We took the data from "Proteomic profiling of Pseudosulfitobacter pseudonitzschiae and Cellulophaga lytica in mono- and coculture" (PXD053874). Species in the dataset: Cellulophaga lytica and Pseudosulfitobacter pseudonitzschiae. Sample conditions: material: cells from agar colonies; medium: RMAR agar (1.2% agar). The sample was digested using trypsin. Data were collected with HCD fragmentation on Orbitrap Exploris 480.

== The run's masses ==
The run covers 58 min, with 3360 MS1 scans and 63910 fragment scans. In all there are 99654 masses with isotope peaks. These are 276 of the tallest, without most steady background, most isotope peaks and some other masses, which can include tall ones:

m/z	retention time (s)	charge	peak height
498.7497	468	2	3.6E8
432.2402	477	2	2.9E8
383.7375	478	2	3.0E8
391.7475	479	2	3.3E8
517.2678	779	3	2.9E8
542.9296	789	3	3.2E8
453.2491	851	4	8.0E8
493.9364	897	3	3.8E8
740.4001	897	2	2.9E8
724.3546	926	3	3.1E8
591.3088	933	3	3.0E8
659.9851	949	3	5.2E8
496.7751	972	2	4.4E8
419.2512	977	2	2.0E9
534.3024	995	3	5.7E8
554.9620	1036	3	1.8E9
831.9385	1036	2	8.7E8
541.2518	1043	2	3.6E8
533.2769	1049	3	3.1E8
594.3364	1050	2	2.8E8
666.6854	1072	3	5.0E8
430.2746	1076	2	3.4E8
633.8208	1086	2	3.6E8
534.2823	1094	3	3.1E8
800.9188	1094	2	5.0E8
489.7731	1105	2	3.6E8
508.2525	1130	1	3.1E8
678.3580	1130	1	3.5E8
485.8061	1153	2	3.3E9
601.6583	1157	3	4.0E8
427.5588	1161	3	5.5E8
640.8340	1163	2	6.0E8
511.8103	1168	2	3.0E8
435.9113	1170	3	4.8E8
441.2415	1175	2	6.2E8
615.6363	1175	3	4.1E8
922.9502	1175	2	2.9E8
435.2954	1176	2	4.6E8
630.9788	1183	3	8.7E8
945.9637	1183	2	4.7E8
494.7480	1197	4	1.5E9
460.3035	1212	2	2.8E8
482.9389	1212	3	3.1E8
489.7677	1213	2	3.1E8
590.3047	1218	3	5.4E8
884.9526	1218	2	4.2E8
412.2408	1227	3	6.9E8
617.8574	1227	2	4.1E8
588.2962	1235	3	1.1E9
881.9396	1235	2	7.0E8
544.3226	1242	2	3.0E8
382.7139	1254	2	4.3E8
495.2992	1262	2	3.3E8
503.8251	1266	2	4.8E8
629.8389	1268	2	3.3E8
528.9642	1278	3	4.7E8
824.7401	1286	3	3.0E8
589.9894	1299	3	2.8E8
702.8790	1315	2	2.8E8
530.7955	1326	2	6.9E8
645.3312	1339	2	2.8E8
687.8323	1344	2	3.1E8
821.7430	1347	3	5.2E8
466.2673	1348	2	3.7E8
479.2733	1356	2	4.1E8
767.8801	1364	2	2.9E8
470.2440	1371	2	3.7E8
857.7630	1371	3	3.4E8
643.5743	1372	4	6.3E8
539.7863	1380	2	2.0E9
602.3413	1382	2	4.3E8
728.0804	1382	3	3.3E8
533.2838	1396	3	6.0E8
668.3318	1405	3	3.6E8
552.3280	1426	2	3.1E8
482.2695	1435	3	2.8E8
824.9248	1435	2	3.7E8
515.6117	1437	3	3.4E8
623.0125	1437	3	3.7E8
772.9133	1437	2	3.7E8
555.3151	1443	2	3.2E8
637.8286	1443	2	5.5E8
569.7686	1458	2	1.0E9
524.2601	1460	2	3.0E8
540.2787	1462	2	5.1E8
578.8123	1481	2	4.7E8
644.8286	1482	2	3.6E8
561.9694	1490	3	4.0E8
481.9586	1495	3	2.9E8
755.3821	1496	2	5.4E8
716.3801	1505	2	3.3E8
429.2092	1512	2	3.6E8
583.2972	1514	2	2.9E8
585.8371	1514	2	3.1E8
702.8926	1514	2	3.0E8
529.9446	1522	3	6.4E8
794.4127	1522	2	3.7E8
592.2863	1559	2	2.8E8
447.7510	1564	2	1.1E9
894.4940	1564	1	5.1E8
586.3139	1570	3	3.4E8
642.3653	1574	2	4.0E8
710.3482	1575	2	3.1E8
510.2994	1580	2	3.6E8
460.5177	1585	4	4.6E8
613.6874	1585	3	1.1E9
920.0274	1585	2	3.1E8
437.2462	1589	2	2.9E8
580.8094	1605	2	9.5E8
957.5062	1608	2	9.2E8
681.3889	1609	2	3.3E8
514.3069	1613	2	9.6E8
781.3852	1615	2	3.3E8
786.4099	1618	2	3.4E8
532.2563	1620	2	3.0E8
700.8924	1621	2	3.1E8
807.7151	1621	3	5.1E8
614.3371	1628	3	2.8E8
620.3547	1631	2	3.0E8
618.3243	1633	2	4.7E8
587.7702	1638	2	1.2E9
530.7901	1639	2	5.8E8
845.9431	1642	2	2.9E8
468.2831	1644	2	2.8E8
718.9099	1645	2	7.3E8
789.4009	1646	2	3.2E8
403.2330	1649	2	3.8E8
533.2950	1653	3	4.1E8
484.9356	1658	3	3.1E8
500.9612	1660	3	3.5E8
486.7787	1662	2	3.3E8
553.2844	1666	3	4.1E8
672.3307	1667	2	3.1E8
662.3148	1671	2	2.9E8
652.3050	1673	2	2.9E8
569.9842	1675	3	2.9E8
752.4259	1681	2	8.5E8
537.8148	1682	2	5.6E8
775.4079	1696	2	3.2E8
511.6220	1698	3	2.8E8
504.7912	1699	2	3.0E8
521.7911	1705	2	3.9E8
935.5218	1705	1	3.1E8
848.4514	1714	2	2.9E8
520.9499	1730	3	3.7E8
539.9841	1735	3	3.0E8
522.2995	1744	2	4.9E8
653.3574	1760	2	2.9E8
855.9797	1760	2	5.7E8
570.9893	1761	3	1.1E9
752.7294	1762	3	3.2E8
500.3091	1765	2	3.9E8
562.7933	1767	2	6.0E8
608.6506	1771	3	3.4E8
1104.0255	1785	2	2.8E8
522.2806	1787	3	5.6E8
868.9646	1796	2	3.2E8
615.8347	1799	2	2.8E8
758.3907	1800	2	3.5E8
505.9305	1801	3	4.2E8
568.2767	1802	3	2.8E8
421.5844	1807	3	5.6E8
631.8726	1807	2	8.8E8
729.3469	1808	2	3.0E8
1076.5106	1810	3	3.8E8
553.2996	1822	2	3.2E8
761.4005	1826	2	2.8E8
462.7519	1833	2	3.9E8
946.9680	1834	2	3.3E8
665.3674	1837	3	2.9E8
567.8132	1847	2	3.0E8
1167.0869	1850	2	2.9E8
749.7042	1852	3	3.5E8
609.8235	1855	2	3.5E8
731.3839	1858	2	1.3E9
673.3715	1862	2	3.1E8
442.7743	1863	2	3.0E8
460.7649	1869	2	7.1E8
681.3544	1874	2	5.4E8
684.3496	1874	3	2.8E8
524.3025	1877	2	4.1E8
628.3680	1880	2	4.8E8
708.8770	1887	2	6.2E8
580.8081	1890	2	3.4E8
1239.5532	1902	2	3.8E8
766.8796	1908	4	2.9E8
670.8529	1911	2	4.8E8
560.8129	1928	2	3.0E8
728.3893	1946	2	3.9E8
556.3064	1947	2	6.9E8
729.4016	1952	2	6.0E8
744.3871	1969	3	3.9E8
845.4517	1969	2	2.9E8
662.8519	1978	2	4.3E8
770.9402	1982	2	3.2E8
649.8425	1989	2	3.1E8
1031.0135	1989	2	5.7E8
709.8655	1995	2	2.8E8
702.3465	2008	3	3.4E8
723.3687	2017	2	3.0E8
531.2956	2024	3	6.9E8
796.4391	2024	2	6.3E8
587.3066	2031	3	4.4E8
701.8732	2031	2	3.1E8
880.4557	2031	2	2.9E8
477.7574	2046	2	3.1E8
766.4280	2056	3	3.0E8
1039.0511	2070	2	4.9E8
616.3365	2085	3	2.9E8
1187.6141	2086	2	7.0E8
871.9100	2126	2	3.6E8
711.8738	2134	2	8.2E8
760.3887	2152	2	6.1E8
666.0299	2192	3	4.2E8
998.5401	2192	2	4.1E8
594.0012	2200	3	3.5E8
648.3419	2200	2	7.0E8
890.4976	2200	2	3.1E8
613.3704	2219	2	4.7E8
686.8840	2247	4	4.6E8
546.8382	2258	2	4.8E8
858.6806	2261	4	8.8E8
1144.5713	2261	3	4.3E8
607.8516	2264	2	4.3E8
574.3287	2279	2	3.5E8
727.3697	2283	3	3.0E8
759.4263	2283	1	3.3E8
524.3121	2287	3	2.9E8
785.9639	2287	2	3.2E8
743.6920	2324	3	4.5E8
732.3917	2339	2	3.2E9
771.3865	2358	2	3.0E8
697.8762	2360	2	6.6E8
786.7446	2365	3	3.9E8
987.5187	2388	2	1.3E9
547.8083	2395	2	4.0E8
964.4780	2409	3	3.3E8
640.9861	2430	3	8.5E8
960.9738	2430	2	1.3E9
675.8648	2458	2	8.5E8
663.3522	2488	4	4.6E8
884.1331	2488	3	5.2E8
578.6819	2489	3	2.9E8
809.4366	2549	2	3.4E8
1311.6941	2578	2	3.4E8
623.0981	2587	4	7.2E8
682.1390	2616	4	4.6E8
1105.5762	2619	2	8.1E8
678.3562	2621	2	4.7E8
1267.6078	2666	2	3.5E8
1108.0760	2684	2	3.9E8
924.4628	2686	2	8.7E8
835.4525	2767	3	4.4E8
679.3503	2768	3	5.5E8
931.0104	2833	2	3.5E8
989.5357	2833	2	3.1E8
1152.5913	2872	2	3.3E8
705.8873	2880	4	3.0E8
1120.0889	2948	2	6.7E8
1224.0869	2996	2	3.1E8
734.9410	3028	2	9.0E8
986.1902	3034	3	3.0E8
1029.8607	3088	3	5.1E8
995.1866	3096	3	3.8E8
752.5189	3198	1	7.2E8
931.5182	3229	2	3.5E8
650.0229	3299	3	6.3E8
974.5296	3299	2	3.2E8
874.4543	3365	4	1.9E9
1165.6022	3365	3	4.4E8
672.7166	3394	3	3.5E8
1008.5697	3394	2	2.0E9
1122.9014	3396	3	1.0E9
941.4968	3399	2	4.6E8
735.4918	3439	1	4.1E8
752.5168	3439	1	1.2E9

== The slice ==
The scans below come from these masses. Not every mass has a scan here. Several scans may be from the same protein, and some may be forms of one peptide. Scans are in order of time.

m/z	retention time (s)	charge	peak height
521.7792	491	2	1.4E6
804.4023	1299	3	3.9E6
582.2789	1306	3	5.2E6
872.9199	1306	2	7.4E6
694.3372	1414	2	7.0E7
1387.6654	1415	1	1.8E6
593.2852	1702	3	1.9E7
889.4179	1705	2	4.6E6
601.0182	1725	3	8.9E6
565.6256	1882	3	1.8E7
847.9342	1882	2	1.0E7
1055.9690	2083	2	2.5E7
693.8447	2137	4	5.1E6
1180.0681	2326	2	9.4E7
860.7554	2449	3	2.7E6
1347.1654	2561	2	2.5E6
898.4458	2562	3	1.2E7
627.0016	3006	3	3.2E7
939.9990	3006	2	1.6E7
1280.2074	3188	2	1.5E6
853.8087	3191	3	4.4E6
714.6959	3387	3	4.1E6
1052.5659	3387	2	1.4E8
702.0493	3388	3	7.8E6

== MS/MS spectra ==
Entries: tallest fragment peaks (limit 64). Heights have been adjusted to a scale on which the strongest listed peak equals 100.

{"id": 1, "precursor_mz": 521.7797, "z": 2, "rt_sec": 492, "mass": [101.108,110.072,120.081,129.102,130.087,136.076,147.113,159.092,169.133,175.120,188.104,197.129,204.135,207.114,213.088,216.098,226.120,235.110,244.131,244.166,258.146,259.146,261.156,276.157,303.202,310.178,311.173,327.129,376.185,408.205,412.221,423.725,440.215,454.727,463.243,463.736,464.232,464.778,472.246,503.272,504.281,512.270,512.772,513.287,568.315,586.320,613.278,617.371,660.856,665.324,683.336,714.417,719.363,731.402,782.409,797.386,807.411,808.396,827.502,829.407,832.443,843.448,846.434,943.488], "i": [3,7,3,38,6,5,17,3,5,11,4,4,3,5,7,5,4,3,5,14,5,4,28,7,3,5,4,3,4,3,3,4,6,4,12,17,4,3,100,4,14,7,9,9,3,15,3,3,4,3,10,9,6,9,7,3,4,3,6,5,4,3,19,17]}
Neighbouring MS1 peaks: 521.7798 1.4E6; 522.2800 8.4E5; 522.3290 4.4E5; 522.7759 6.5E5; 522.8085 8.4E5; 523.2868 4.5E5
Proposed peptide: VPDNLKDNK
Conf.: 99%
Peak labels:
101.11,Imm-K
129.10,y1-H2O+
130.09,y1-NH3+
147.11,y1+
169.13,a2+
197.13,b2+
213.09,int. PD
244.13,y2-NH3+
261.16,y2+
327.13,int. PDN
376.19,y3+
423.73,y7++
440.22,b8-NH3++
463.24,y8-H2O++
463.74,y8-NH3++
472.25,y8++
504.28,y4+
512.77,parent-H2O++
568.32,int. PDNLK
617.37,y5+
683.34,int. PDNLKD
731.40,y6+
782.41,b7+
829.41,y7-NH3+
846.43,y7+
943.49,y8+

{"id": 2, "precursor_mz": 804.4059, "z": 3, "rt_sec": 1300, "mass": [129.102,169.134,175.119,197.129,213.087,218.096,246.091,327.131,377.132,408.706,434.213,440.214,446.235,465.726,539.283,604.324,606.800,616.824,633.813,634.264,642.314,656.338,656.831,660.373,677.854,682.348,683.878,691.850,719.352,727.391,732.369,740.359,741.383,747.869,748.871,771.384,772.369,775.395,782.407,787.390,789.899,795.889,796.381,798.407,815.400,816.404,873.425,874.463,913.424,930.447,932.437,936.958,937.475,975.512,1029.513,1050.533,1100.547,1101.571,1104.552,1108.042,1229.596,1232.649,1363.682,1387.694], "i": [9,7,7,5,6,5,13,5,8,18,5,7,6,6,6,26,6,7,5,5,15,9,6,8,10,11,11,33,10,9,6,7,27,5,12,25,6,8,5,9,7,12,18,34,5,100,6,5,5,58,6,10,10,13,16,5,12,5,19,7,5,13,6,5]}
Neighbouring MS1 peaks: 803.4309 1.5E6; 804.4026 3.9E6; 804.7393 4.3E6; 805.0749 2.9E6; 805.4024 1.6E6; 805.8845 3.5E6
Relative to scan 1, the neutral mass is about 1368.65 Da heavier. The peaks in common include that scan's b2+ and b7+. Moved by the same mass, divided by the ion's charge: that scan's y7++ to 1108.04 (y20++ here).
Proposed peptide: VPDNLKDNKGTEAVNPDGLMQR
Conf.: 99%
Peak labels:
169.13,a2+
175.12,y1+
197.13,b2+
213.09,int. PD
327.13,int. PDN
408.71,y7++
440.21,b8-NH3++
465.73,y8++
539.28,b5+
604.32,y5+
656.34,b12++
691.85,b13++
719.35,y6+
741.38,b14++
771.38,y21+++
782.41,b7+
789.90,b15-NH3++
798.41,b15++
815.40,y15++
816.40,y7+
913.42,y8-NH3+
930.45,y8+
936.96,y17++
1029.51,y9+
1050.53,y19++
1100.55,y10+
1108.04,y20++
1229.60,y11+
Probable second peptide in the scan: NMMKETVDTLGNQK (2+), giving b2+ 246.09, b3+ 377.13, y4+ 446.24, y7+ 775.40, y8+ 874.46, y9+ 975.51, y10+ 1104.55, y11+ 1232.65, y12+ 1363.68

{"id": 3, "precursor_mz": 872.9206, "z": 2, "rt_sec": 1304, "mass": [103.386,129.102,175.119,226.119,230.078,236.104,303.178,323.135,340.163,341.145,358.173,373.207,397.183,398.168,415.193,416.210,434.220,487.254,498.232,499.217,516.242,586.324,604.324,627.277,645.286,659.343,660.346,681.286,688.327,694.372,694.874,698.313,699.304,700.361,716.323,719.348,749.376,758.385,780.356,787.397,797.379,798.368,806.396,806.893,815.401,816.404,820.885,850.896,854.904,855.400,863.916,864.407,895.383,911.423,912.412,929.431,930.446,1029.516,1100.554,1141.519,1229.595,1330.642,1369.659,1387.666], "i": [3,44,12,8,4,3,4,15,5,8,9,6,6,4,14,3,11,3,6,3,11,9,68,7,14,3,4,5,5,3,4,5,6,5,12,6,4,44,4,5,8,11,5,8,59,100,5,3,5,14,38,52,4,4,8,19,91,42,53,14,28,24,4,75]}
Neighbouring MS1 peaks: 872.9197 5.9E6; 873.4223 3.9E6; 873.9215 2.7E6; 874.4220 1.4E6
Against scan 2, the neutral mass is about 666.37 Da lighter. The peaks in common include that scan's y1+, y5+, y6+, y7+, y8+, y9+, y10+ and y11+.
Proposed peptide: DNKGTEAVNPDGLMQR
Conf.: 99%
Peak labels:
175.12,y1+
230.08,b2+
303.18,y2+
340.16,b3-H2O+
341.15,b3-NH3+
358.17,b3+
397.18,b4-H2O+
398.17,b4-NH3+
415.19,b4+
416.21,y3-H2O+
434.22,y3+
498.23,b5-H2O+
499.22,b5-NH3+
516.24,b5+
604.32,y5+
627.28,b6-H2O+
645.29,b6+
688.33,a7+
698.31,b7-H2O+
716.32,b7+
719.35,y6+
749.38,y14-H2O++
758.39,y14++
797.38,b8-H2O+
798.37,b8-NH3+
806.40,y15-H2O++
806.89,y15-NH3++
816.40,y7+
863.92,parent-H2O++
864.41,parent-NH3++
911.42,b9-H2O+
912.41,b9-NH3+
929.43,b9+
930.45,y8+
1029.52,y9+
1100.55,y10+
1141.52,b11+
1229.60,y11+
1330.64,y12+
1369.66,y13-H2O+
1387.67,y13+

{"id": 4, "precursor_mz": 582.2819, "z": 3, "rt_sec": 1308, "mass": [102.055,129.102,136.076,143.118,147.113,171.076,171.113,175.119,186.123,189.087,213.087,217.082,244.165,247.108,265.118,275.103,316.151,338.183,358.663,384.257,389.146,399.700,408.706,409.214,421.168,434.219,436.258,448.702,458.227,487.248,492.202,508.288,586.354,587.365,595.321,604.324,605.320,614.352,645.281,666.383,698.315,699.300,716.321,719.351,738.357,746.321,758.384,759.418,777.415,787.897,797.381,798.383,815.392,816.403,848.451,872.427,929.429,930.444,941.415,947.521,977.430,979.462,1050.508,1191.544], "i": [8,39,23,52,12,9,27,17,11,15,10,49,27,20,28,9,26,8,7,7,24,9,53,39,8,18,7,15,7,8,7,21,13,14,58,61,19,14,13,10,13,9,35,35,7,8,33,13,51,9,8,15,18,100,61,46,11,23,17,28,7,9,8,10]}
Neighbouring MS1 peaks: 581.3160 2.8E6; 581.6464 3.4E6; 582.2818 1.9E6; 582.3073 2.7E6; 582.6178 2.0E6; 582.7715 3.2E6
Same neutral mass as scan 3, at another charge and at about the same time. Recurring here: that scan's b9+, y1+, y3+, y5+, y6+, y7+, y8+ and y14++.
Proposed peptide: DNKGTEAVNPDGLMQR
Conf.: 99%
Peak labels:
102.06,Imm-E
171.08,b3-NH3++
175.12,y1+
358.66,b7++
399.70,y7-H2O++
408.71,y7++
434.22,y3+
604.32,y5+
645.28,b6+
698.32,b7-H2O+
699.30,b7-NH3+
716.32,b7+
719.35,y6+
758.38,y14++
797.38,b8-H2O+
815.39,b8+
816.40,y7+
929.43,b9+
930.44,y8+

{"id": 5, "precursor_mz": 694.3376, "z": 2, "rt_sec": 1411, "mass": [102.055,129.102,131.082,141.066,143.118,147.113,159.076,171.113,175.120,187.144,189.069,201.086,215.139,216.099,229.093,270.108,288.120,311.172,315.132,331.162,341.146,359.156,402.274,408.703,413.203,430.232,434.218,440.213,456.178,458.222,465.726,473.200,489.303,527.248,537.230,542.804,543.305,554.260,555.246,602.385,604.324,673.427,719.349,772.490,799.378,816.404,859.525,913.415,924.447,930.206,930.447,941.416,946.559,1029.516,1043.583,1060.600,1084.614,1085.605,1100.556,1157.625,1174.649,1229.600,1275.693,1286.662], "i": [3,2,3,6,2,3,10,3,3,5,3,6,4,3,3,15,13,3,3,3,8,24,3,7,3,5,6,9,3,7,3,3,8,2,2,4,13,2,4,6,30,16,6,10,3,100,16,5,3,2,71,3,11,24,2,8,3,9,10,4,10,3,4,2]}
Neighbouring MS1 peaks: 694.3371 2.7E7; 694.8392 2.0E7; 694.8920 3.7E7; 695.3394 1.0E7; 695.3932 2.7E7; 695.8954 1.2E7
Relative to scan 4, this peptide measures about 357.16 Da lighter. Shared peaks include that scan's y1+, y3+, y5+, y6+, y7+, y7++ and y8+. Moved by the same mass: that scan's b6+ to 288.12 (b3+ here), b7+ to 359.16 (b4+ here), b8+ to 458.22 (b5+ here).
Proposed peptide: GTEAVNPDGLMQR
Conf.: 99%
Peak labels:
102.06,Imm-E
131.08,a2+
141.07,b2-H2O+
143.12,int. AV-CO
159.08,b2+
171.11,int. AV
175.12,y1+
201.09,int. EA
270.11,b3-H2O+
288.12,b3+
311.17,int. VNP
331.16,a4+
341.15,b4-H2O+
359.16,b4+
408.70,y7++
430.23,a5+
434.22,y3+
440.21,b5-H2O+
458.22,b5+
465.73,y8++
554.26,b6-H2O+
555.25,b6-NH3+
604.32,y5+
719.35,y6+
799.38,y7-NH3+
816.40,y7+
913.42,y8-NH3+
930.45,y8+
1029.52,y9+
1100.56,y10+
1229.60,y11+
Probable second peptide in the scan: ITNNSSVAISAAIK (2+), giving y1+ 147.11, b2+ 215.14, y4+ 402.27, y5+ 489.30, y6+ 602.39, y7+ 673.43, y8+ 772.49, y9+ 859.53, y10+ 946.56, y11+ 1060.60, y12+ 1174.65, y13+ 1275.69

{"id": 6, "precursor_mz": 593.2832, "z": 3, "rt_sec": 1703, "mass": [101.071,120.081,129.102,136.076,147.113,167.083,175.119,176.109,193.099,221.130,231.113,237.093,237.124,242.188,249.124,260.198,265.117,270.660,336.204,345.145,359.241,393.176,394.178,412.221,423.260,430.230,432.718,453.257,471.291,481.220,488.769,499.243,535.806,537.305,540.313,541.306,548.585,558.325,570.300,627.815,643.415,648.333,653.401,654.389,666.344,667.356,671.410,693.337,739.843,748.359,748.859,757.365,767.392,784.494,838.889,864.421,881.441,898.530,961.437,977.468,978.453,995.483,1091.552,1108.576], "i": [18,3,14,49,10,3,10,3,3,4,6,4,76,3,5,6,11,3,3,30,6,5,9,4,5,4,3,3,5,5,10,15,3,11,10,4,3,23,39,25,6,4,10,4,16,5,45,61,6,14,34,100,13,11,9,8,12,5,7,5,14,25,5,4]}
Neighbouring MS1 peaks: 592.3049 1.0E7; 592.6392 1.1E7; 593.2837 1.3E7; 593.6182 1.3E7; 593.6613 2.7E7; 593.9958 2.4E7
Proposed peptide: TYQMDYANRFEAIR
Conf.: 99%
Peak labels:
101.07,Imm-Q
120.08,Imm-F
136.08,Imm-Y
175.12,y1+
237.12,a2+
265.12,b2+
359.24,y3+
393.18,b3+
453.26,y7++
488.77,y8++
570.30,y9++
627.82,y10++
693.34,y11++
748.36,y12-H2O++
748.86,y12-NH3++
757.37,y12++
838.89,y13++
Probable second peptide in the scan: KITQSLINNTENYLK (3+), giving y1+ 147.11, b2+ 242.19, y2+ 260.20, y3+ 423.26, b4+ 471.29, y4+ 537.31, b5+ 558.33, y5+ 666.34, b6+ 671.41, y6+ 767.39, b7+ 784.49, y7+ 881.44, b8+ 898.53, y8+ 995.48

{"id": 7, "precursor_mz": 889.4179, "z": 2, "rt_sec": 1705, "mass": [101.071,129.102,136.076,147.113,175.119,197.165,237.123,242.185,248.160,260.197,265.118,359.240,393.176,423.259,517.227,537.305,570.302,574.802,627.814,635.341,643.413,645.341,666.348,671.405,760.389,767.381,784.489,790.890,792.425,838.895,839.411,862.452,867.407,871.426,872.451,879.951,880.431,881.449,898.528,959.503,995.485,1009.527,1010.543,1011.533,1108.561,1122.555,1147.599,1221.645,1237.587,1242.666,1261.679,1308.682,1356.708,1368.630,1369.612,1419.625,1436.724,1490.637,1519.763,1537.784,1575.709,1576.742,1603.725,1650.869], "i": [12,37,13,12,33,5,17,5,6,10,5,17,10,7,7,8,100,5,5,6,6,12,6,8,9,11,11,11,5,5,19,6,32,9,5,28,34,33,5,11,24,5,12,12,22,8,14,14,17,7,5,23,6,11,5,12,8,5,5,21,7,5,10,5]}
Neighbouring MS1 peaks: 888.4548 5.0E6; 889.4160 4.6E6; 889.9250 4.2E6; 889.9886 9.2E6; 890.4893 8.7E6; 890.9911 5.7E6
The same neutral mass as scan 6, at another charge and at about the same time. Shared peaks include that scan's b2+, b3+, y1+, y3+, y9++, y10++ and y13++.
Proposed peptide: TYQMDYANRFEAIR
Conf.: 90%
Peak labels:
101.07,Imm-Q
136.08,Imm-Y
175.12,y1+
237.12,a2+
265.12,b2+
359.24,y3+
393.18,b3+
570.30,y9++
627.81,y10++
838.90,y13++
959.50,y8-NH3+
1237.59,y10-NH3+
1368.63,y11-NH3+
1490.64,b12+
1603.73,b13+
Probable second peptide in the scan: KITQSLINNTENYLK (2+), giving y1+ 147.11, b2+ 242.19, y2+ 260.20, y3+ 423.26, y4+ 537.31, y5+ 666.35, b6+ 671.41, b7+ 784.49, y8+ 995.49, y9+ 1108.56, y10+ 1221.65, b11+ 1242.67, y11+ 1308.68, b12+ 1356.71, y13+ 1537.78, y14+ 1650.87

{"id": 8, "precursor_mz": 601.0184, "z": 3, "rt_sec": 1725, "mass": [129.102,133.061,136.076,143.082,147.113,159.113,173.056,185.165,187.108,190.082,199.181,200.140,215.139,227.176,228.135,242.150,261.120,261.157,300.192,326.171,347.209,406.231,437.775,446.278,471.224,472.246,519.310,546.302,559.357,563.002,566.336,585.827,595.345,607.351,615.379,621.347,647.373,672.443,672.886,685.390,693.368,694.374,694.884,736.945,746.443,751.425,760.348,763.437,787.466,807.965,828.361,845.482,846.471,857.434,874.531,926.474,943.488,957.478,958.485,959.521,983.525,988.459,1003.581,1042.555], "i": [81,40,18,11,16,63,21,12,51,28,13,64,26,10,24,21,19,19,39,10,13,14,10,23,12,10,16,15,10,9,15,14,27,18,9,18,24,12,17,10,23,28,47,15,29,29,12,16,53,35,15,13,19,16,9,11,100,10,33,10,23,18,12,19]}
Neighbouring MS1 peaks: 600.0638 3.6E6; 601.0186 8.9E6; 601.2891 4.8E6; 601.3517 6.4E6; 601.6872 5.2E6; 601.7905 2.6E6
Compared with scan 1, this peptide measures about 758.49 Da heavier. Shared peaks include that scan's y1+, y2+, y8+ and y8++.
Proposed peptide: SVLLFAKVPDNLKDNK
Conf.: 90%
Peak labels:
129.10,y1-H2O+
147.11,y1+
159.11,a2+
187.11,b2+
261.16,y2+
300.19,b3+
347.21,int. FAK
446.28,int. FAKV
472.25,y8++
585.83,y10++
595.35,parent-NH3+++
621.35,y11++
694.88,y12++
751.43,y13++
807.97,y14++
943.49,y8+
1042.56,y9+

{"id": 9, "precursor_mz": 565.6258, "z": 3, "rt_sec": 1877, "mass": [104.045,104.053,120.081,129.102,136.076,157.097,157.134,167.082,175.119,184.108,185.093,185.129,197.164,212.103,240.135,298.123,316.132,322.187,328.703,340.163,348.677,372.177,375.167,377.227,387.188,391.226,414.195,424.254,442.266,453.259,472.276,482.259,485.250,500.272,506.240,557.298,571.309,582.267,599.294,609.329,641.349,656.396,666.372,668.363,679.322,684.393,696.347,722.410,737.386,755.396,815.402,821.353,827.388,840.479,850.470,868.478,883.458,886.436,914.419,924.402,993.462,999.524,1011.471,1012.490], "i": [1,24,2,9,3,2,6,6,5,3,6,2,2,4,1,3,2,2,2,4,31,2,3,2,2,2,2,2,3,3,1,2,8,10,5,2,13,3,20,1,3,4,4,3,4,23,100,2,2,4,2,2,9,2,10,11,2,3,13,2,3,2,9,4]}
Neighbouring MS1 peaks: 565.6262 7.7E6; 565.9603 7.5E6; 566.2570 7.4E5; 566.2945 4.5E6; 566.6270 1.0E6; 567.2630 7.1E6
Proposed peptide: AIKEEIPSMPNYFR
Conf.: 99%
Peak labels:
104.05,Imm-M
120.08,Imm-F
136.08,Imm-Y
157.10,int. PS-CO
157.13,a2+
167.08,int. PS-H2O
175.12,y1+
184.11,int. PN-CO
185.09,int. PS
185.13,b2+
212.10,int. PN
298.12,int. PSM-H2O
316.13,int. PSM
322.19,y2+
340.16,y5-NH3++
348.68,y5++
372.18,int. EEI
375.17,int. PNY
387.19,int. KEE
391.23,b7++
414.20,y6++
424.25,b4-H2O+
442.27,b4+
485.25,y3+
500.27,int. IKEE
506.24,y8++
571.31,b5+
582.27,y4-NH3+
599.29,y4+
656.40,a6+
679.32,y5-NH3+
684.39,b6+
696.35,y5+
827.39,y6+
840.48,a8+
850.47,b8-H2O+
868.48,b8+
914.42,y7+
993.46,y8-H2O+
999.52,b9+
1011.47,y8+

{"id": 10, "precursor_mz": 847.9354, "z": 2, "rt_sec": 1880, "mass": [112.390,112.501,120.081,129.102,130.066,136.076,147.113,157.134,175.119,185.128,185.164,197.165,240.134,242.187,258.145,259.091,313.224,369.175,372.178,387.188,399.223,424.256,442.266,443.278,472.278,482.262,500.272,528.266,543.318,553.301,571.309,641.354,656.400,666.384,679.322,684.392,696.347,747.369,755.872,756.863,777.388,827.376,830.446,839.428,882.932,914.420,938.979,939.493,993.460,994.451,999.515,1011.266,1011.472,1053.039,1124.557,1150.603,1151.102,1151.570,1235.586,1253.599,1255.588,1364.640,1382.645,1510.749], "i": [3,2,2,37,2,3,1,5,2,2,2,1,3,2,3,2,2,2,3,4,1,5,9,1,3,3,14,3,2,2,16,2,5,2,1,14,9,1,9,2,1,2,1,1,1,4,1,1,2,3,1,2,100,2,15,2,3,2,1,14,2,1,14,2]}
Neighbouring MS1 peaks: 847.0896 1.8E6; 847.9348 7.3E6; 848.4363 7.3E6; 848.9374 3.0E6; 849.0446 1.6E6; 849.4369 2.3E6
The same neutral mass as scan 9, in a different charge state and at about the same time. Recurring here: that scan's b4+, b5+, b6+, b9+, y1+, y5+, y7+ and y8+.
Proposed peptide: AIKEEIPSMPNYFR
Conf.: 99%
Peak labels:
120.08,Imm-F
136.08,Imm-Y
157.13,a2+
175.12,y1+
185.13,b2+
240.13,int. KE-H2O
242.19,int. IK
258.15,int. KE
259.09,int. EE
313.22,b3+
369.18,int. KEE-H2O
372.18,int. EEI
387.19,int. KEE
424.26,b4-H2O+
442.27,b4+
500.27,int. IKEE
543.32,a5+
553.30,b5-H2O+
571.31,b5+
656.40,a6+
666.38,b6-H2O+
679.32,y5-NH3+
684.39,b6+
696.35,y5+
755.87,y12++
914.42,y7+
993.46,y8-H2O+
994.45,y8-NH3+
999.52,b9+
1011.47,y8+
1124.56,y9+
1235.59,y10-H2O+
1253.60,y10+
1364.64,y11-H2O+
1382.65,y11+
1510.75,y12+

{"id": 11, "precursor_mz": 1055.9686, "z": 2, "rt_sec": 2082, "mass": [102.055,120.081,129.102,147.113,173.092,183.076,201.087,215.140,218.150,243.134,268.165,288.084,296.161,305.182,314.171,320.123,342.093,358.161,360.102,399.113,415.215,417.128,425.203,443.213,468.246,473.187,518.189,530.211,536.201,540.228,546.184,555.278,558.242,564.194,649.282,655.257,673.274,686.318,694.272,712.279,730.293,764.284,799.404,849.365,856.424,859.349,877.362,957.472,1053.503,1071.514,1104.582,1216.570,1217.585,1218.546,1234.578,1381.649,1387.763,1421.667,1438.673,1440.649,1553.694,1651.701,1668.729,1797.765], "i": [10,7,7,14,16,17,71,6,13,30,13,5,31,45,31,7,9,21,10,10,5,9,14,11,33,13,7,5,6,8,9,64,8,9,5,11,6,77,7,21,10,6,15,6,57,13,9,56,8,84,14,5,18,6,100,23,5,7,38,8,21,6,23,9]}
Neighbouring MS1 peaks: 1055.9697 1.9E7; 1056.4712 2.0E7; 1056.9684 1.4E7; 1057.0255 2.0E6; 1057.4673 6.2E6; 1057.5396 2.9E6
Proposed peptide: EALEDDGFYNTGIMSYSAK
Conf.: 99%
Peak labels:
102.06,a1+
120.08,Imm-F
129.10,y1-H2O+
147.11,y1+
173.09,a2+
183.08,b2-H2O+
201.09,b2+
215.14,int. LE-CO
218.15,y2+
243.13,int. LE
288.08,int. DDG
296.16,b3-H2O+
305.18,y3+
314.17,b3+
320.12,int. DGF
342.09,int. EDD-H2O
358.16,int. LED
360.10,int. EDD
417.13,int. EDDG
425.20,b4-H2O+
443.21,b4+
468.25,y4+
473.19,int. LEDD
540.23,b5-H2O+
555.28,y5+
558.24,b5+
655.26,b6-H2O+
673.27,b6+
686.32,y6+
712.28,b7-H2O+
730.29,b7+
799.40,y7+
849.37,a8+
856.42,y8+
859.35,b8-H2O+
877.36,b8+
957.47,y9+
1053.50,y10-H2O+
1071.51,y10+
1216.57,y11-H2O+
1234.58,y11+
1381.65,y12+
1438.67,y13+
1553.69,y14+
1651.70,y15-NH3+
1668.73,y15+
1797.77,y16+

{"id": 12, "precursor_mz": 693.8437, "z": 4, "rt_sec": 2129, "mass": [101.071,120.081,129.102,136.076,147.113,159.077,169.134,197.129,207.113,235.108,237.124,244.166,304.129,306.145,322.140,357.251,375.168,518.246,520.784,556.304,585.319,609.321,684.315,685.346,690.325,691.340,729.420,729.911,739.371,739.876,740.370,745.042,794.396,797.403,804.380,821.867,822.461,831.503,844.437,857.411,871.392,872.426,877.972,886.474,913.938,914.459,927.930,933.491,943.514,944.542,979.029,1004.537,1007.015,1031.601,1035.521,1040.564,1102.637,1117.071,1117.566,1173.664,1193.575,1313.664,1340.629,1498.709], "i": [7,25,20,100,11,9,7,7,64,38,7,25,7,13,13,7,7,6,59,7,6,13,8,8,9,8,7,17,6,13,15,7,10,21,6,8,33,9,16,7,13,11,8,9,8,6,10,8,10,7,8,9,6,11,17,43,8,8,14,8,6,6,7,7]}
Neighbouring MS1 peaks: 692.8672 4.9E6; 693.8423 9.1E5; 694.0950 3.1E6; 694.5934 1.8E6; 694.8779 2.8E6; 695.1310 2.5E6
Proposed peptide: YASAFYGPFRDALDSAPVDEKDIPK
Conf.: 99%
Peak labels:
120.08,Imm-F
129.10,y1-H2O+
136.08,Imm-Y
147.11,y1+
159.08,int. AS
169.13,int. PV-CO
197.13,int. PV
207.11,a2+
235.11,b2+
244.17,y2+
304.13,b3-H2O+
306.15,int. SAF
322.14,b3+
357.25,y3+
375.17,b4-H2O+
520.78,y9++
556.30,y10++
684.32,int. PVDEKD
729.42,y6+
745.04,y20+++
844.44,y7+
943.51,y8+
1007.02,y18++
1035.52,y19++
1040.56,y9+
1117.07,y20++
1117.57,y20++ iso1
1313.66,y12+

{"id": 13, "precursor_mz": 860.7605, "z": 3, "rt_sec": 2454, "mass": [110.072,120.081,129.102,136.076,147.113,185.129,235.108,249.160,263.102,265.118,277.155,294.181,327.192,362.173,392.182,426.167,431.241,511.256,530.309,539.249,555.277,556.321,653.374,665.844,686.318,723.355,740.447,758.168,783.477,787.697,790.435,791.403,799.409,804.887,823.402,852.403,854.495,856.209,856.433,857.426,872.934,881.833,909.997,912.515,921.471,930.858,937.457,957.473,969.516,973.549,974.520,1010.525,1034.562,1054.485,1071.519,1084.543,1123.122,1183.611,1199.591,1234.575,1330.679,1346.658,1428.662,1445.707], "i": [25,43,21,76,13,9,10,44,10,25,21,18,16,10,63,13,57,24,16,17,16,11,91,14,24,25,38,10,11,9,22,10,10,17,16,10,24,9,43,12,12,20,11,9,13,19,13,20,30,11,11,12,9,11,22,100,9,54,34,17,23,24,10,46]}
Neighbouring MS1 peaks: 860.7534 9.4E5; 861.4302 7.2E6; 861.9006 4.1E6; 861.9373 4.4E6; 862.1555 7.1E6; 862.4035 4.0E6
Compared with scan 11, this peptide measures about 469.34 Da heavier. The peaks in common include that scan's y1+, y5+, y6+, y7+, y9+, y10+ and y11+.
Proposed peptide: LSIREALEDDGFYNTGIMSYSAK
Conf.: 90%
Peak labels:
120.08,Imm-F
129.10,y1-H2O+
136.08,Imm-Y
147.11,y1+
555.28,y5+
686.32,y6+
783.48,b7+
799.41,y7+
912.52,b8+
957.47,y9+
1010.53,b9-NH3+
1054.49,y10-NH3+
1071.52,y10+
1199.59,b11+
1234.58,y11+
1346.66,b12+

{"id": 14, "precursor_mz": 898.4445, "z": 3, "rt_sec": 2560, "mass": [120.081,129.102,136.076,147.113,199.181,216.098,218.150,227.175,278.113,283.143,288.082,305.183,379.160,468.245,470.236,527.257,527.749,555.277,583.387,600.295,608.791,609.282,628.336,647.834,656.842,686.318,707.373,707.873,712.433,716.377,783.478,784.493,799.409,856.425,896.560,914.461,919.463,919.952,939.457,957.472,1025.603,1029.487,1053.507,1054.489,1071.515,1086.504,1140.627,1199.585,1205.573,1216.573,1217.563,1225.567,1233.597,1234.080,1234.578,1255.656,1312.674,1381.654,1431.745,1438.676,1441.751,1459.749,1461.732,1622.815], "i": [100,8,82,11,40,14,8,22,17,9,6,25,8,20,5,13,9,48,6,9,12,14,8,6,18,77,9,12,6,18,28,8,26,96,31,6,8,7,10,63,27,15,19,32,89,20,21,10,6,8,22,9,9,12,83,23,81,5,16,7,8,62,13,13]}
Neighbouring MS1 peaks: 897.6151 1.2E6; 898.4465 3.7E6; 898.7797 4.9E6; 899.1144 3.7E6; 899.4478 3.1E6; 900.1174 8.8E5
Relative to scan 13, the neutral mass is about 113.05 Da heavier. The peaks in common include that scan's y1+, y5+, y6+, y7+, y9+, y10+ and y11+.
Proposed peptide: ILSIREALEDDGFYNTGIMSYSAK
Conf.: 99%
Peak labels:
120.08,Imm-F
129.10,y1-H2O+
136.08,Imm-Y
147.11,y1+
199.18,a2+
216.10,int. NT
218.15,y2+
227.18,b2+
278.11,int. YN
288.08,int. DDG
305.18,y3+
379.16,int. YNT
468.25,y4+
470.24,y9-H2O++
527.26,y10-H2O++
527.75,y10-NH3++
555.28,y5+
583.39,b5+
608.79,y11-H2O++
609.28,y11-NH3++
628.34,b11++
647.83,b12-H2O++
656.84,b12++
686.32,y6+
712.43,b6+
783.48,b7+
799.41,y7+
856.43,y8+
896.56,b8+
919.46,b16++
939.46,y9-H2O+
957.47,y9+
1025.60,b9+
1053.51,y10-H2O+
1054.49,y10-NH3+
1071.52,y10+
1140.63,b10+
1216.57,y11-H2O+
1217.56,y11-NH3+
1225.57,y22-NH3++
1234.08,y22++
1234.58,y11+
1255.66,b11+
1312.67,b12+
1381.65,y12+
1431.75,a13+
1438.68,y13+
1441.75,b13-H2O+
1459.75,b13+
1622.82,b14+

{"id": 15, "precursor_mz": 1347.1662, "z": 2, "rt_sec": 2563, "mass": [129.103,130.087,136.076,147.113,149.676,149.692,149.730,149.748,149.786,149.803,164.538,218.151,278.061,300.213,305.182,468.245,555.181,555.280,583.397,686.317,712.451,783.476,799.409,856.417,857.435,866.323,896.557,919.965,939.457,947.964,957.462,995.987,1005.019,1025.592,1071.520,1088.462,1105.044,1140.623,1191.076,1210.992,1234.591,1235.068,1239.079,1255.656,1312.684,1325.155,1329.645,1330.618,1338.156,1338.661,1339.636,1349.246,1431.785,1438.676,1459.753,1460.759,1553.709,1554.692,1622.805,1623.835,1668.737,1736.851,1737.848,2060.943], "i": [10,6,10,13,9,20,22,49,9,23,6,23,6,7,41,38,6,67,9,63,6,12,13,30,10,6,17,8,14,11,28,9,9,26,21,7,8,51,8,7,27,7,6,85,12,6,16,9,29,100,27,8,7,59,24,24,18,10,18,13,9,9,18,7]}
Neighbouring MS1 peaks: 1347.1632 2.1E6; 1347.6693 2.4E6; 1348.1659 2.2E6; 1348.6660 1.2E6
Same neutral mass as scan 14, at another charge and at about the same time. Shared peaks include scan 14's y5+, y6+, y7+, y8+, y9+, y10+, y11+ and y13+.
Proposed peptide: ILSIREALEDDGFYNTGIMSYSAK
Conf.: 99%
Peak labels:
129.10,y1-H2O+
130.09,y1-NH3+
136.08,Imm-Y
147.11,y1+
218.15,y2+
305.18,y3+
468.25,y4+
555.28,y5+
583.40,b5+
686.32,y6+
783.48,b7+
799.41,y7+
856.42,y8+
896.56,b8+
939.46,y9-H2O+
947.96,b17++
957.46,y9+
995.99,b18-NH3++
1025.59,b9+
1071.52,y10+
1105.04,b20-NH3++
1140.62,b10+
1234.59,y11+
1255.66,b11+
1312.68,b12+
1338.16,parent-H2O++
1338.66,parent-NH3++
1438.68,y13+
1459.75,b13+
1460.76,b13+ iso1
1553.71,y14+
1622.81,b14+
1668.74,y15+
1736.85,b15+
1737.85,b15+ iso1

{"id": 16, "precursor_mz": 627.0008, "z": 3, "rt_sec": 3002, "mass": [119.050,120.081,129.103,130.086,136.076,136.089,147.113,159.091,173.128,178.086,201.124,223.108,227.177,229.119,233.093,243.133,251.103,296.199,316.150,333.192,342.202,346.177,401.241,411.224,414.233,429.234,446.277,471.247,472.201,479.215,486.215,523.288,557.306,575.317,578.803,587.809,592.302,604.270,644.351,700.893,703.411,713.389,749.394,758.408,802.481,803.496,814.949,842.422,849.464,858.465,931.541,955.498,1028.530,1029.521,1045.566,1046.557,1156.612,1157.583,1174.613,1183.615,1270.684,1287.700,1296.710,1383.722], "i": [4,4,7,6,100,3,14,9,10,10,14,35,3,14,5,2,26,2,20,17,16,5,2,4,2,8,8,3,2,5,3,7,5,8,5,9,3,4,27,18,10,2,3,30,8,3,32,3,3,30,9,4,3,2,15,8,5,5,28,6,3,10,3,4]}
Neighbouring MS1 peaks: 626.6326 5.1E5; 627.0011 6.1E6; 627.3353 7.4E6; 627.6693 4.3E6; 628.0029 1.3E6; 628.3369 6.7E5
Proposed peptide: YSLDLLENEVKELWK
Conf.: 99%
Peak labels:
129.10,y1-H2O+
130.09,y1-NH3+
136.08,Imm-Y
147.11,y1+
159.09,Imm-W
173.13,int. SL-CO
201.12,int. SL
223.11,a2+
227.18,int. LL
229.12,int. LD
233.09,b2-H2O+
243.13,int. LE
251.10,b2+
316.15,int. SLD
333.19,y2+
342.20,int. LDL
346.18,b3-H2O+
429.23,int. SLDL
446.28,y3+
471.25,int. DLLE
472.20,int. ENEV
479.22,b4+
523.29,y8++
557.31,y4-H2O+
575.32,y4+
578.80,y9-H2O++
587.81,y9++
592.30,b5+
644.35,y10++
700.89,y11++
703.41,y5+
758.41,y12++
802.48,y6+
814.95,y13++
849.46,y14-H2O++
858.47,y14++
1045.57,y8+
1157.58,y9-NH3+
1174.61,y9+
1287.70,y10+

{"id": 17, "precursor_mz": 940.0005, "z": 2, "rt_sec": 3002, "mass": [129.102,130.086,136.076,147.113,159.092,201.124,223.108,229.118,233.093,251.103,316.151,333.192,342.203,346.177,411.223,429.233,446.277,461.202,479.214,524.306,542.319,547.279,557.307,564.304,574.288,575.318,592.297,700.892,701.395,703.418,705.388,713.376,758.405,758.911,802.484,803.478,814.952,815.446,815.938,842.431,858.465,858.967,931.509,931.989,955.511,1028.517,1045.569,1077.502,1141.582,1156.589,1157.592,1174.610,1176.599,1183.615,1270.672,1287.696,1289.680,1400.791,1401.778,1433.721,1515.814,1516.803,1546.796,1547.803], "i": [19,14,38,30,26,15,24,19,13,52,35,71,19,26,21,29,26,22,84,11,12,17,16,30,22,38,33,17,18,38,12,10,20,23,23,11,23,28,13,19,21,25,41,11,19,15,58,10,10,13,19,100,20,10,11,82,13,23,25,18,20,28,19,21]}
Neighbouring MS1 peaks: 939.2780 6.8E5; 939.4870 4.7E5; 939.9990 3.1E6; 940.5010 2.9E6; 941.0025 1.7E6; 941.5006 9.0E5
Same neutral mass as scan 16, at another charge and at about the same time. Shared peaks include that scan's y6+, y8+, y9+, y10+, y11++, y12++, y13++ and y14++.
Proposed peptide: YSLDLLENEVKELWK
Conf.: 99%
Peak labels:
129.10,y1-H2O+
130.09,y1-NH3+
136.08,Imm-Y
147.11,y1+
159.09,Imm-W
201.12,int. SL
223.11,a2+
229.12,int. LD
233.09,b2-H2O+
251.10,b2+
316.15,int. SLD
333.19,y2+
342.20,int. LDL
346.18,b3-H2O+
429.23,int. SLDL
446.28,y3+
461.20,b4-H2O+
479.21,b4+
557.31,y4-H2O+
564.30,a5+
574.29,b5-H2O+
575.32,y4+
592.30,b5+
700.89,y11++
701.40,y11++ iso1
703.42,y5+
705.39,b6+
758.41,y12++
758.91,y12++ iso1
802.48,y6+
814.95,y13++
858.47,y14++
858.97,y14++ iso1
1045.57,y8+
1077.50,b9+
1156.59,y9-H2O+
1157.59,y9-NH3+
1174.61,y9+
1270.67,y10-NH3+
1287.70,y10+
1400.79,y11+
1433.72,b12+
1515.81,y12+
1546.80,b13+
1547.80,b13+ iso1

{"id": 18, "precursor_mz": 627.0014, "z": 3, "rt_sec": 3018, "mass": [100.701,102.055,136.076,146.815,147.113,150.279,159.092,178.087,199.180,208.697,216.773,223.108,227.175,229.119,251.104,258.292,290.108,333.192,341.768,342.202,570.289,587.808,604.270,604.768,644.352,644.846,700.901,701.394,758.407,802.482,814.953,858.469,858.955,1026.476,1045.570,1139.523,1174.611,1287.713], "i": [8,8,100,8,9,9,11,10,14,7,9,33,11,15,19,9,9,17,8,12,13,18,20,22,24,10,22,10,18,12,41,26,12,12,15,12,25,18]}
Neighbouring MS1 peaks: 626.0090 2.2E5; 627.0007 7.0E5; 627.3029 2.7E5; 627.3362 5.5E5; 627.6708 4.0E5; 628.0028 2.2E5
The same precursor as scan 16 and at about the same time. Shared peaks include scan 16's y9+, y9++, y10+, y10++, y11++, y12++, y13++ and y14++.
Proposed peptide: YSLDLLENEVKELWK
Conf.: 99%
Peak labels:
102.06,Imm-E
136.08,Imm-Y
147.11,y1+
159.09,Imm-W
199.18,int. LL-CO
223.11,a2+
227.18,int. LL
229.12,int. LD
251.10,b2+
333.19,y2+
342.20,int. LDL
587.81,y9++
644.35,y10++
700.90,y11++
758.41,y12++
802.48,y6+
814.95,y13++
858.47,y14++
1045.57,y8+
1174.61,y9+
1287.71,y10+

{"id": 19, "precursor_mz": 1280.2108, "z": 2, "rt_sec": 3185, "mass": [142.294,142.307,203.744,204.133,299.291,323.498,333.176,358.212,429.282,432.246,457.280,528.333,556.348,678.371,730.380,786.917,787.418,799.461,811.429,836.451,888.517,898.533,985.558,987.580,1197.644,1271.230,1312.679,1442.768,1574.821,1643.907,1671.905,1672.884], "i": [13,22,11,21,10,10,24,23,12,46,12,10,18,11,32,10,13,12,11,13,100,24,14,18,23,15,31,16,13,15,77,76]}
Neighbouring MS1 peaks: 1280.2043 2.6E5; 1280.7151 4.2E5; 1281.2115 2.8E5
Proposed peptide: SLVRETIVSPDDFLVPLFVVEGK
Conf.: 99%
Peak labels:
204.13,y2+
333.18,y3+
358.21,int. PLF
432.25,y4+
457.28,int. FLVP
556.35,int. PLFVV
678.37,y6+
730.38,b13++
786.92,b14++
787.42,b14++ iso1
799.46,b7+
836.45,b15++
888.52,y8+
898.53,b8+
985.56,b9+
987.58,y9+
1197.64,b11+
1312.68,b12+
1574.82,y14+
1671.91,b15+

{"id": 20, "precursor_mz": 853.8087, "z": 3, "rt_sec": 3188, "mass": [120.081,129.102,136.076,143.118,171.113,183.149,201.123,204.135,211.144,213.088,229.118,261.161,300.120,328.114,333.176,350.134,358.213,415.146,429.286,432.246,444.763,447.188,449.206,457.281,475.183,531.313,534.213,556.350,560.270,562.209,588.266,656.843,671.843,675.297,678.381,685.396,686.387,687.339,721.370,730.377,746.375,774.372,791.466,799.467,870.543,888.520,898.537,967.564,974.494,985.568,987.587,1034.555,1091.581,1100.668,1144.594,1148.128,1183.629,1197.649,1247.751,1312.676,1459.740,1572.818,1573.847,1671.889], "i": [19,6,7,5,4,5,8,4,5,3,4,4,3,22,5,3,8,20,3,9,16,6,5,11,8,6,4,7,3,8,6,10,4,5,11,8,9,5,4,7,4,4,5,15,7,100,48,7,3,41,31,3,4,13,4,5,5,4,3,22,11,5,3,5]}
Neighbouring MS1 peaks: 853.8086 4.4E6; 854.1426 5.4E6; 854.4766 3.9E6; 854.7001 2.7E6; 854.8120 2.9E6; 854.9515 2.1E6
The same neutral mass as scan 19, in a different charge state and at about the same time. Shared peaks include scan 19's b13++, b15+, y2+, y3+, y4+, y6+, y8+ and y9+.
Proposed peptide: SLVRETIVSPDDFLVPLFVVEGK
Conf.: 99%
Peak labels:
120.08,Imm-F
129.10,y1-H2O+
183.15,int. PL-CO
201.12,b2+
204.14,y2+
211.14,int. PL
213.09,int. PD
229.12,int. VE
261.16,int. FL
300.12,int. SPD
328.11,int. PDD
333.18,y3+
358.21,int. PLF
415.15,int. SPDD
432.25,y4+
444.76,y8++
457.28,int. FLVP
475.18,int. PDDF
531.31,y5+
556.35,int. PLFVV
588.27,int. PDDFL
656.84,b12++
678.38,y6+
685.40,int. PLFVVE
686.39,b6+
687.34,int. PDDFLV
721.37,b13-H2O++
730.38,b13++
791.47,y7+
799.47,b7+
870.54,a8+
888.52,y8+
898.54,b8+
967.56,b9-H2O+
985.57,b9+
987.59,y9+
1100.67,y10+
1197.65,b11+
1247.75,y11+
1312.68,b12+
1459.74,b13+
1572.82,b14+
1671.89,b15+

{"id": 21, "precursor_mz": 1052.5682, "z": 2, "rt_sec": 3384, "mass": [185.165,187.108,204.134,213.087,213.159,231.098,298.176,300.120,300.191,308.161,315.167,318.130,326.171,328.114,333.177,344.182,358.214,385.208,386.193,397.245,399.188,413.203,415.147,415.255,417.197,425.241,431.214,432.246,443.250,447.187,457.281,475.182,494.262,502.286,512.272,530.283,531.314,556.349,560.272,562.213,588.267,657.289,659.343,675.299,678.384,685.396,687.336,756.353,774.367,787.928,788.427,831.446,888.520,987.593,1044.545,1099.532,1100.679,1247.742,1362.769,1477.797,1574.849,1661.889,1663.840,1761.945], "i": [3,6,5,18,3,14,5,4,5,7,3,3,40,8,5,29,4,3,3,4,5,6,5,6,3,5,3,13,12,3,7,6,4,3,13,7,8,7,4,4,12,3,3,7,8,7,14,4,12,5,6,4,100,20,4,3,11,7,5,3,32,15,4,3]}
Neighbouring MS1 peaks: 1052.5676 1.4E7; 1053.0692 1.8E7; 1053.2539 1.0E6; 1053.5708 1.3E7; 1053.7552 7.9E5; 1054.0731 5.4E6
Relative to scan 20, the neutral mass is about 455.28 Da lighter. The peaks in common include scan 20's y3+, y4+, y5+, y6+, y8+, y9+, y10+ and y11+. Shifted by that mass: scan 20's b6+ to 231.10 (b2+ here), b7+ to 344.18 (b3+ here), b8+ to 443.25 (b4+ here), b9+ to 530.28 (b5+ here).
Proposed peptide: ETIVSPDDFLVPLFVVEGK
Conf.: 99%
Peak labels:
185.17,int. IV-CO
187.11,y2-NH3+
204.13,y2+
213.09,b2-H2O+
213.16,int. IV
231.10,b2+
300.12,int. SPD
300.19,int. IVS
315.17,y3-H2O+
326.17,b3-H2O+
328.11,int. PDD
333.18,y3+
344.18,b3+
358.21,int. PLF
385.21,int. VVEG
397.25,int. IVSP
399.19,int. VSPD
415.15,int. SPDD
415.26,a4+
425.24,b4-H2O+
432.25,y4+
443.25,b4+
457.28,int. FLVP
475.18,int. PDDF
502.29,a5+
512.27,b5-H2O+
530.28,b5+
531.31,y5+
556.35,int. PLFVV
588.27,int. PDDFL
678.38,y6+
685.40,int. PLFVVE
687.34,int. PDDFLV
787.93,y14++
788.43,y14++ iso1
831.45,y15++
888.52,y8+
987.59,y9+
1099.53,b10-H2O+
1100.68,y10+
1247.74,y11+
1362.77,y12+
1477.80,y13+
1574.85,y14+
1661.89,y15+

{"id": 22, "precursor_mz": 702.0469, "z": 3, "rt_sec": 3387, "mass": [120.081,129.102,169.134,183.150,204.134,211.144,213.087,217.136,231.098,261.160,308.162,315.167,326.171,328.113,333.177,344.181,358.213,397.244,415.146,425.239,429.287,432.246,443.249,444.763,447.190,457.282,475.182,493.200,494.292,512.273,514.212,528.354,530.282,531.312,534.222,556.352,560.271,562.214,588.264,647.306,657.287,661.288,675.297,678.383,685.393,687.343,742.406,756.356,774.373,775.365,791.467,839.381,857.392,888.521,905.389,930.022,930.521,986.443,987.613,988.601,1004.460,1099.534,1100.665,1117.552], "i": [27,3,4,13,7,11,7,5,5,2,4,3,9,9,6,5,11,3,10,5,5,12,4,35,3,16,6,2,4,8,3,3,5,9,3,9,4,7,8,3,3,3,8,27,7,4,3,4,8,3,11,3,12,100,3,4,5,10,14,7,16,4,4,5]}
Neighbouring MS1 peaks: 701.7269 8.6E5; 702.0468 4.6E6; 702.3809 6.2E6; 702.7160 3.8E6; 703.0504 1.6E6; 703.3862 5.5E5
Same neutral mass as scan 21, at another charge and at about the same time. Shared peaks include that scan's b5+, y2+, y3+, y4+, y5+, y6+, y8+ and y10+.
Proposed peptide: ETIVSPDDFLVPLFVVEGK
Conf.: 99%
Peak labels:
120.08,Imm-F
129.10,y1-H2O+
183.15,int. PL-CO
204.13,y2+
211.14,int. PL
213.09,b2-H2O+
231.10,b2+
261.16,int. FL
315.17,y3-H2O+
326.17,b3-H2O+
328.11,int. PDD
333.18,y3+
344.18,b3+
358.21,int. PLF
397.24,int. IVSP
415.15,int. SPDD
425.24,b4-H2O+
432.25,y4+
443.25,b4+
444.76,y8++
457.28,int. FLVP
475.18,int. PDDF
494.29,y9++
512.27,b5-H2O+
530.28,b5+
531.31,y5+
556.35,int. PLFVV
588.26,int. PDDFL
678.38,y6+
685.39,int. PLFVVE
791.47,y7+
839.38,b8-H2O+
857.39,b8+
888.52,y8+
986.44,b9-H2O+
1004.46,b9+
1099.53,b10-H2O+
1100.67,y10+
1117.55,b10+

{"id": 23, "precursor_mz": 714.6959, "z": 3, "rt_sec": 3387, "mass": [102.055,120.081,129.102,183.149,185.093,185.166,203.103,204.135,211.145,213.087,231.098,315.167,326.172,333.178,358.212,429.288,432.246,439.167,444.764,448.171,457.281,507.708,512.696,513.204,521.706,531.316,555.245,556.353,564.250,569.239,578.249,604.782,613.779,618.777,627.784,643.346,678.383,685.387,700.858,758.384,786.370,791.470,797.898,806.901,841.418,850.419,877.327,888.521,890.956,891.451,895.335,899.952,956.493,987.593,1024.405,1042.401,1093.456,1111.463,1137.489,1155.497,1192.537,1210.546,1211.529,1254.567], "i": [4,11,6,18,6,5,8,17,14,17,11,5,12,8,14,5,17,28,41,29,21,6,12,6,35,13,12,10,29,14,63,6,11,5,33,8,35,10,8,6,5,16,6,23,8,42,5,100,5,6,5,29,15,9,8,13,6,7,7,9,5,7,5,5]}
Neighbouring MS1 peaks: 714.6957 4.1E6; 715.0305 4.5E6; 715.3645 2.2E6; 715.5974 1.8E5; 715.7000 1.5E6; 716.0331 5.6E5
Relative to scan 21, this peptide measures about 37.94 Da heavier. Recurring here: that scan's b2+, y2+, y3+, y4+, y5+, y6+, y8+ and y9+. Moved by the same mass, divided by the ion's charge: scan 21's y14++ to 806.90, y15++ to 850.42.
Proposed peptide: ETIVSPDDFLVPLFVVEGK + a calcium ion in place of two protons (+37.947 Da) (site open)
Conf.: 90%
Peak labels:
102.06,a1+
120.08,Imm-F
129.10,y1-H2O+
183.15,int. PL-CO
185.09,int. SP
203.10,a2+
204.14,y2+
211.15,int. PL
213.09,b2-H2O+
231.10,b2+
315.17,y3-H2O+
326.17,b3-H2O+
333.18,y3+
358.21,int. PLF
432.25,y4+
444.76,y8++
457.28,int. FLVP
513.20,int. D(+37.95)FLV
531.32,y5+
556.35,int. PLFVV
678.38,y6+
700.86,y12++
758.38,y13++
791.47,y7+
797.90,y14-H2O++
806.90,y14++
841.42,y15-H2O++
850.42,y15++
877.33,b8-H2O+
888.52,y8+
890.96,y16-H2O++
891.45,y16-H2O++ iso1
895.34,b8+
899.95,y16++
956.49,y17++
987.59,y9+
1024.41,b9-H2O+
1042.40,b9+
1137.49,b10-H2O+
1155.50,b10+
1254.57,b11+

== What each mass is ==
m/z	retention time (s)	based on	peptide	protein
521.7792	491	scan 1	VPDNLKDNK	Delta-aminolevulinic acid dehydratase (F0R9Q1)
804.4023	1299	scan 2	VPDNLKDNKGTEAVNPDGLMQR	Delta-aminolevulinic acid dehydratase (F0R9Q1)
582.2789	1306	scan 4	DNKGTEAVNPDGLMQR	Delta-aminolevulinic acid dehydratase (F0R9Q1)
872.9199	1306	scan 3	DNKGTEAVNPDGLMQR	Delta-aminolevulinic acid dehydratase (F0R9Q1)
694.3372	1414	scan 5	GTEAVNPDGLMQR	Delta-aminolevulinic acid dehydratase (F0R9Q1)
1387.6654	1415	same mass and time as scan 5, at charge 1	GTEAVNPDGLMQR	Delta-aminolevulinic acid dehydratase (F0R9Q1)
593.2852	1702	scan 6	TYQMDYANRFEAIR	Delta-aminolevulinic acid dehydratase (F0R9Q1)
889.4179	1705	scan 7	TYQMDYANRFEAIR	Delta-aminolevulinic acid dehydratase (F0R9Q1)
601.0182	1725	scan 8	SVLLFAKVPDNLKDNK	Delta-aminolevulinic acid dehydratase (F0R9Q1)
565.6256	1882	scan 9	AIKEEIPSMPNYFR	Delta-aminolevulinic acid dehydratase (F0R9Q1)
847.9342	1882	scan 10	AIKEEIPSMPNYFR	Delta-aminolevulinic acid dehydratase (F0R9Q1)
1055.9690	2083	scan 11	EALEDDGFYNTGIMSYSAK	Delta-aminolevulinic acid dehydratase (F0R9Q1)
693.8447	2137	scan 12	YASAFYGPFRDALDSAPVDEKDIPK	Delta-aminolevulinic acid dehydratase (F0R9Q1)
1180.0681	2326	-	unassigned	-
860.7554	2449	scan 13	LSIREALEDDGFYNTGIMSYSAK	Delta-aminolevulinic acid dehydratase (F0R9Q1)
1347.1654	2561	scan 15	ILSIREALEDDGFYNTGIMSYSAK	Delta-aminolevulinic acid dehydratase (F0R9Q1)
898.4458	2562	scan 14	ILSIREALEDDGFYNTGIMSYSAK	Delta-aminolevulinic acid dehydratase (F0R9Q1)
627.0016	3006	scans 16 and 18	YSLDLLENEVKELWK	Delta-aminolevulinic acid dehydratase (F0R9Q1)
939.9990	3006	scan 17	YSLDLLENEVKELWK	Delta-aminolevulinic acid dehydratase (F0R9Q1)
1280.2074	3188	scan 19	SLVRETIVSPDDFLVPLFVVEGK	Delta-aminolevulinic acid dehydratase (F0R9Q1)
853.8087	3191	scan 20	SLVRETIVSPDDFLVPLFVVEGK	Delta-aminolevulinic acid dehydratase (F0R9Q1)
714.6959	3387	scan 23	ETIVSPDDFLVPLFVVEGK with a calcium ion in place of two protons (+37.947 Da) (unlocalised)	Delta-aminolevulinic acid dehydratase (F0R9Q1)
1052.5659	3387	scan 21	ETIVSPDDFLVPLFVVEGK	Delta-aminolevulinic acid dehydratase (F0R9Q1)
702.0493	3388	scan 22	ETIVSPDDFLVPLFVVEGK	Delta-aminolevulinic acid dehydratase (F0R9Q1)

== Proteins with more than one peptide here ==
- Scans 1, 2, 3, 4, 5, 6, 7, 8, 9, 10, 11, 12, 13, 14, 15, 16, 17, 18, 19, 20, 21, 22 and 23: 14 peptides of Delta-aminolevulinic acid dehydratase (Celly_1559, F0R9Q1). These scans cover residues 18-69, 74-102, 173-221 and 225-238 of its 329 residues.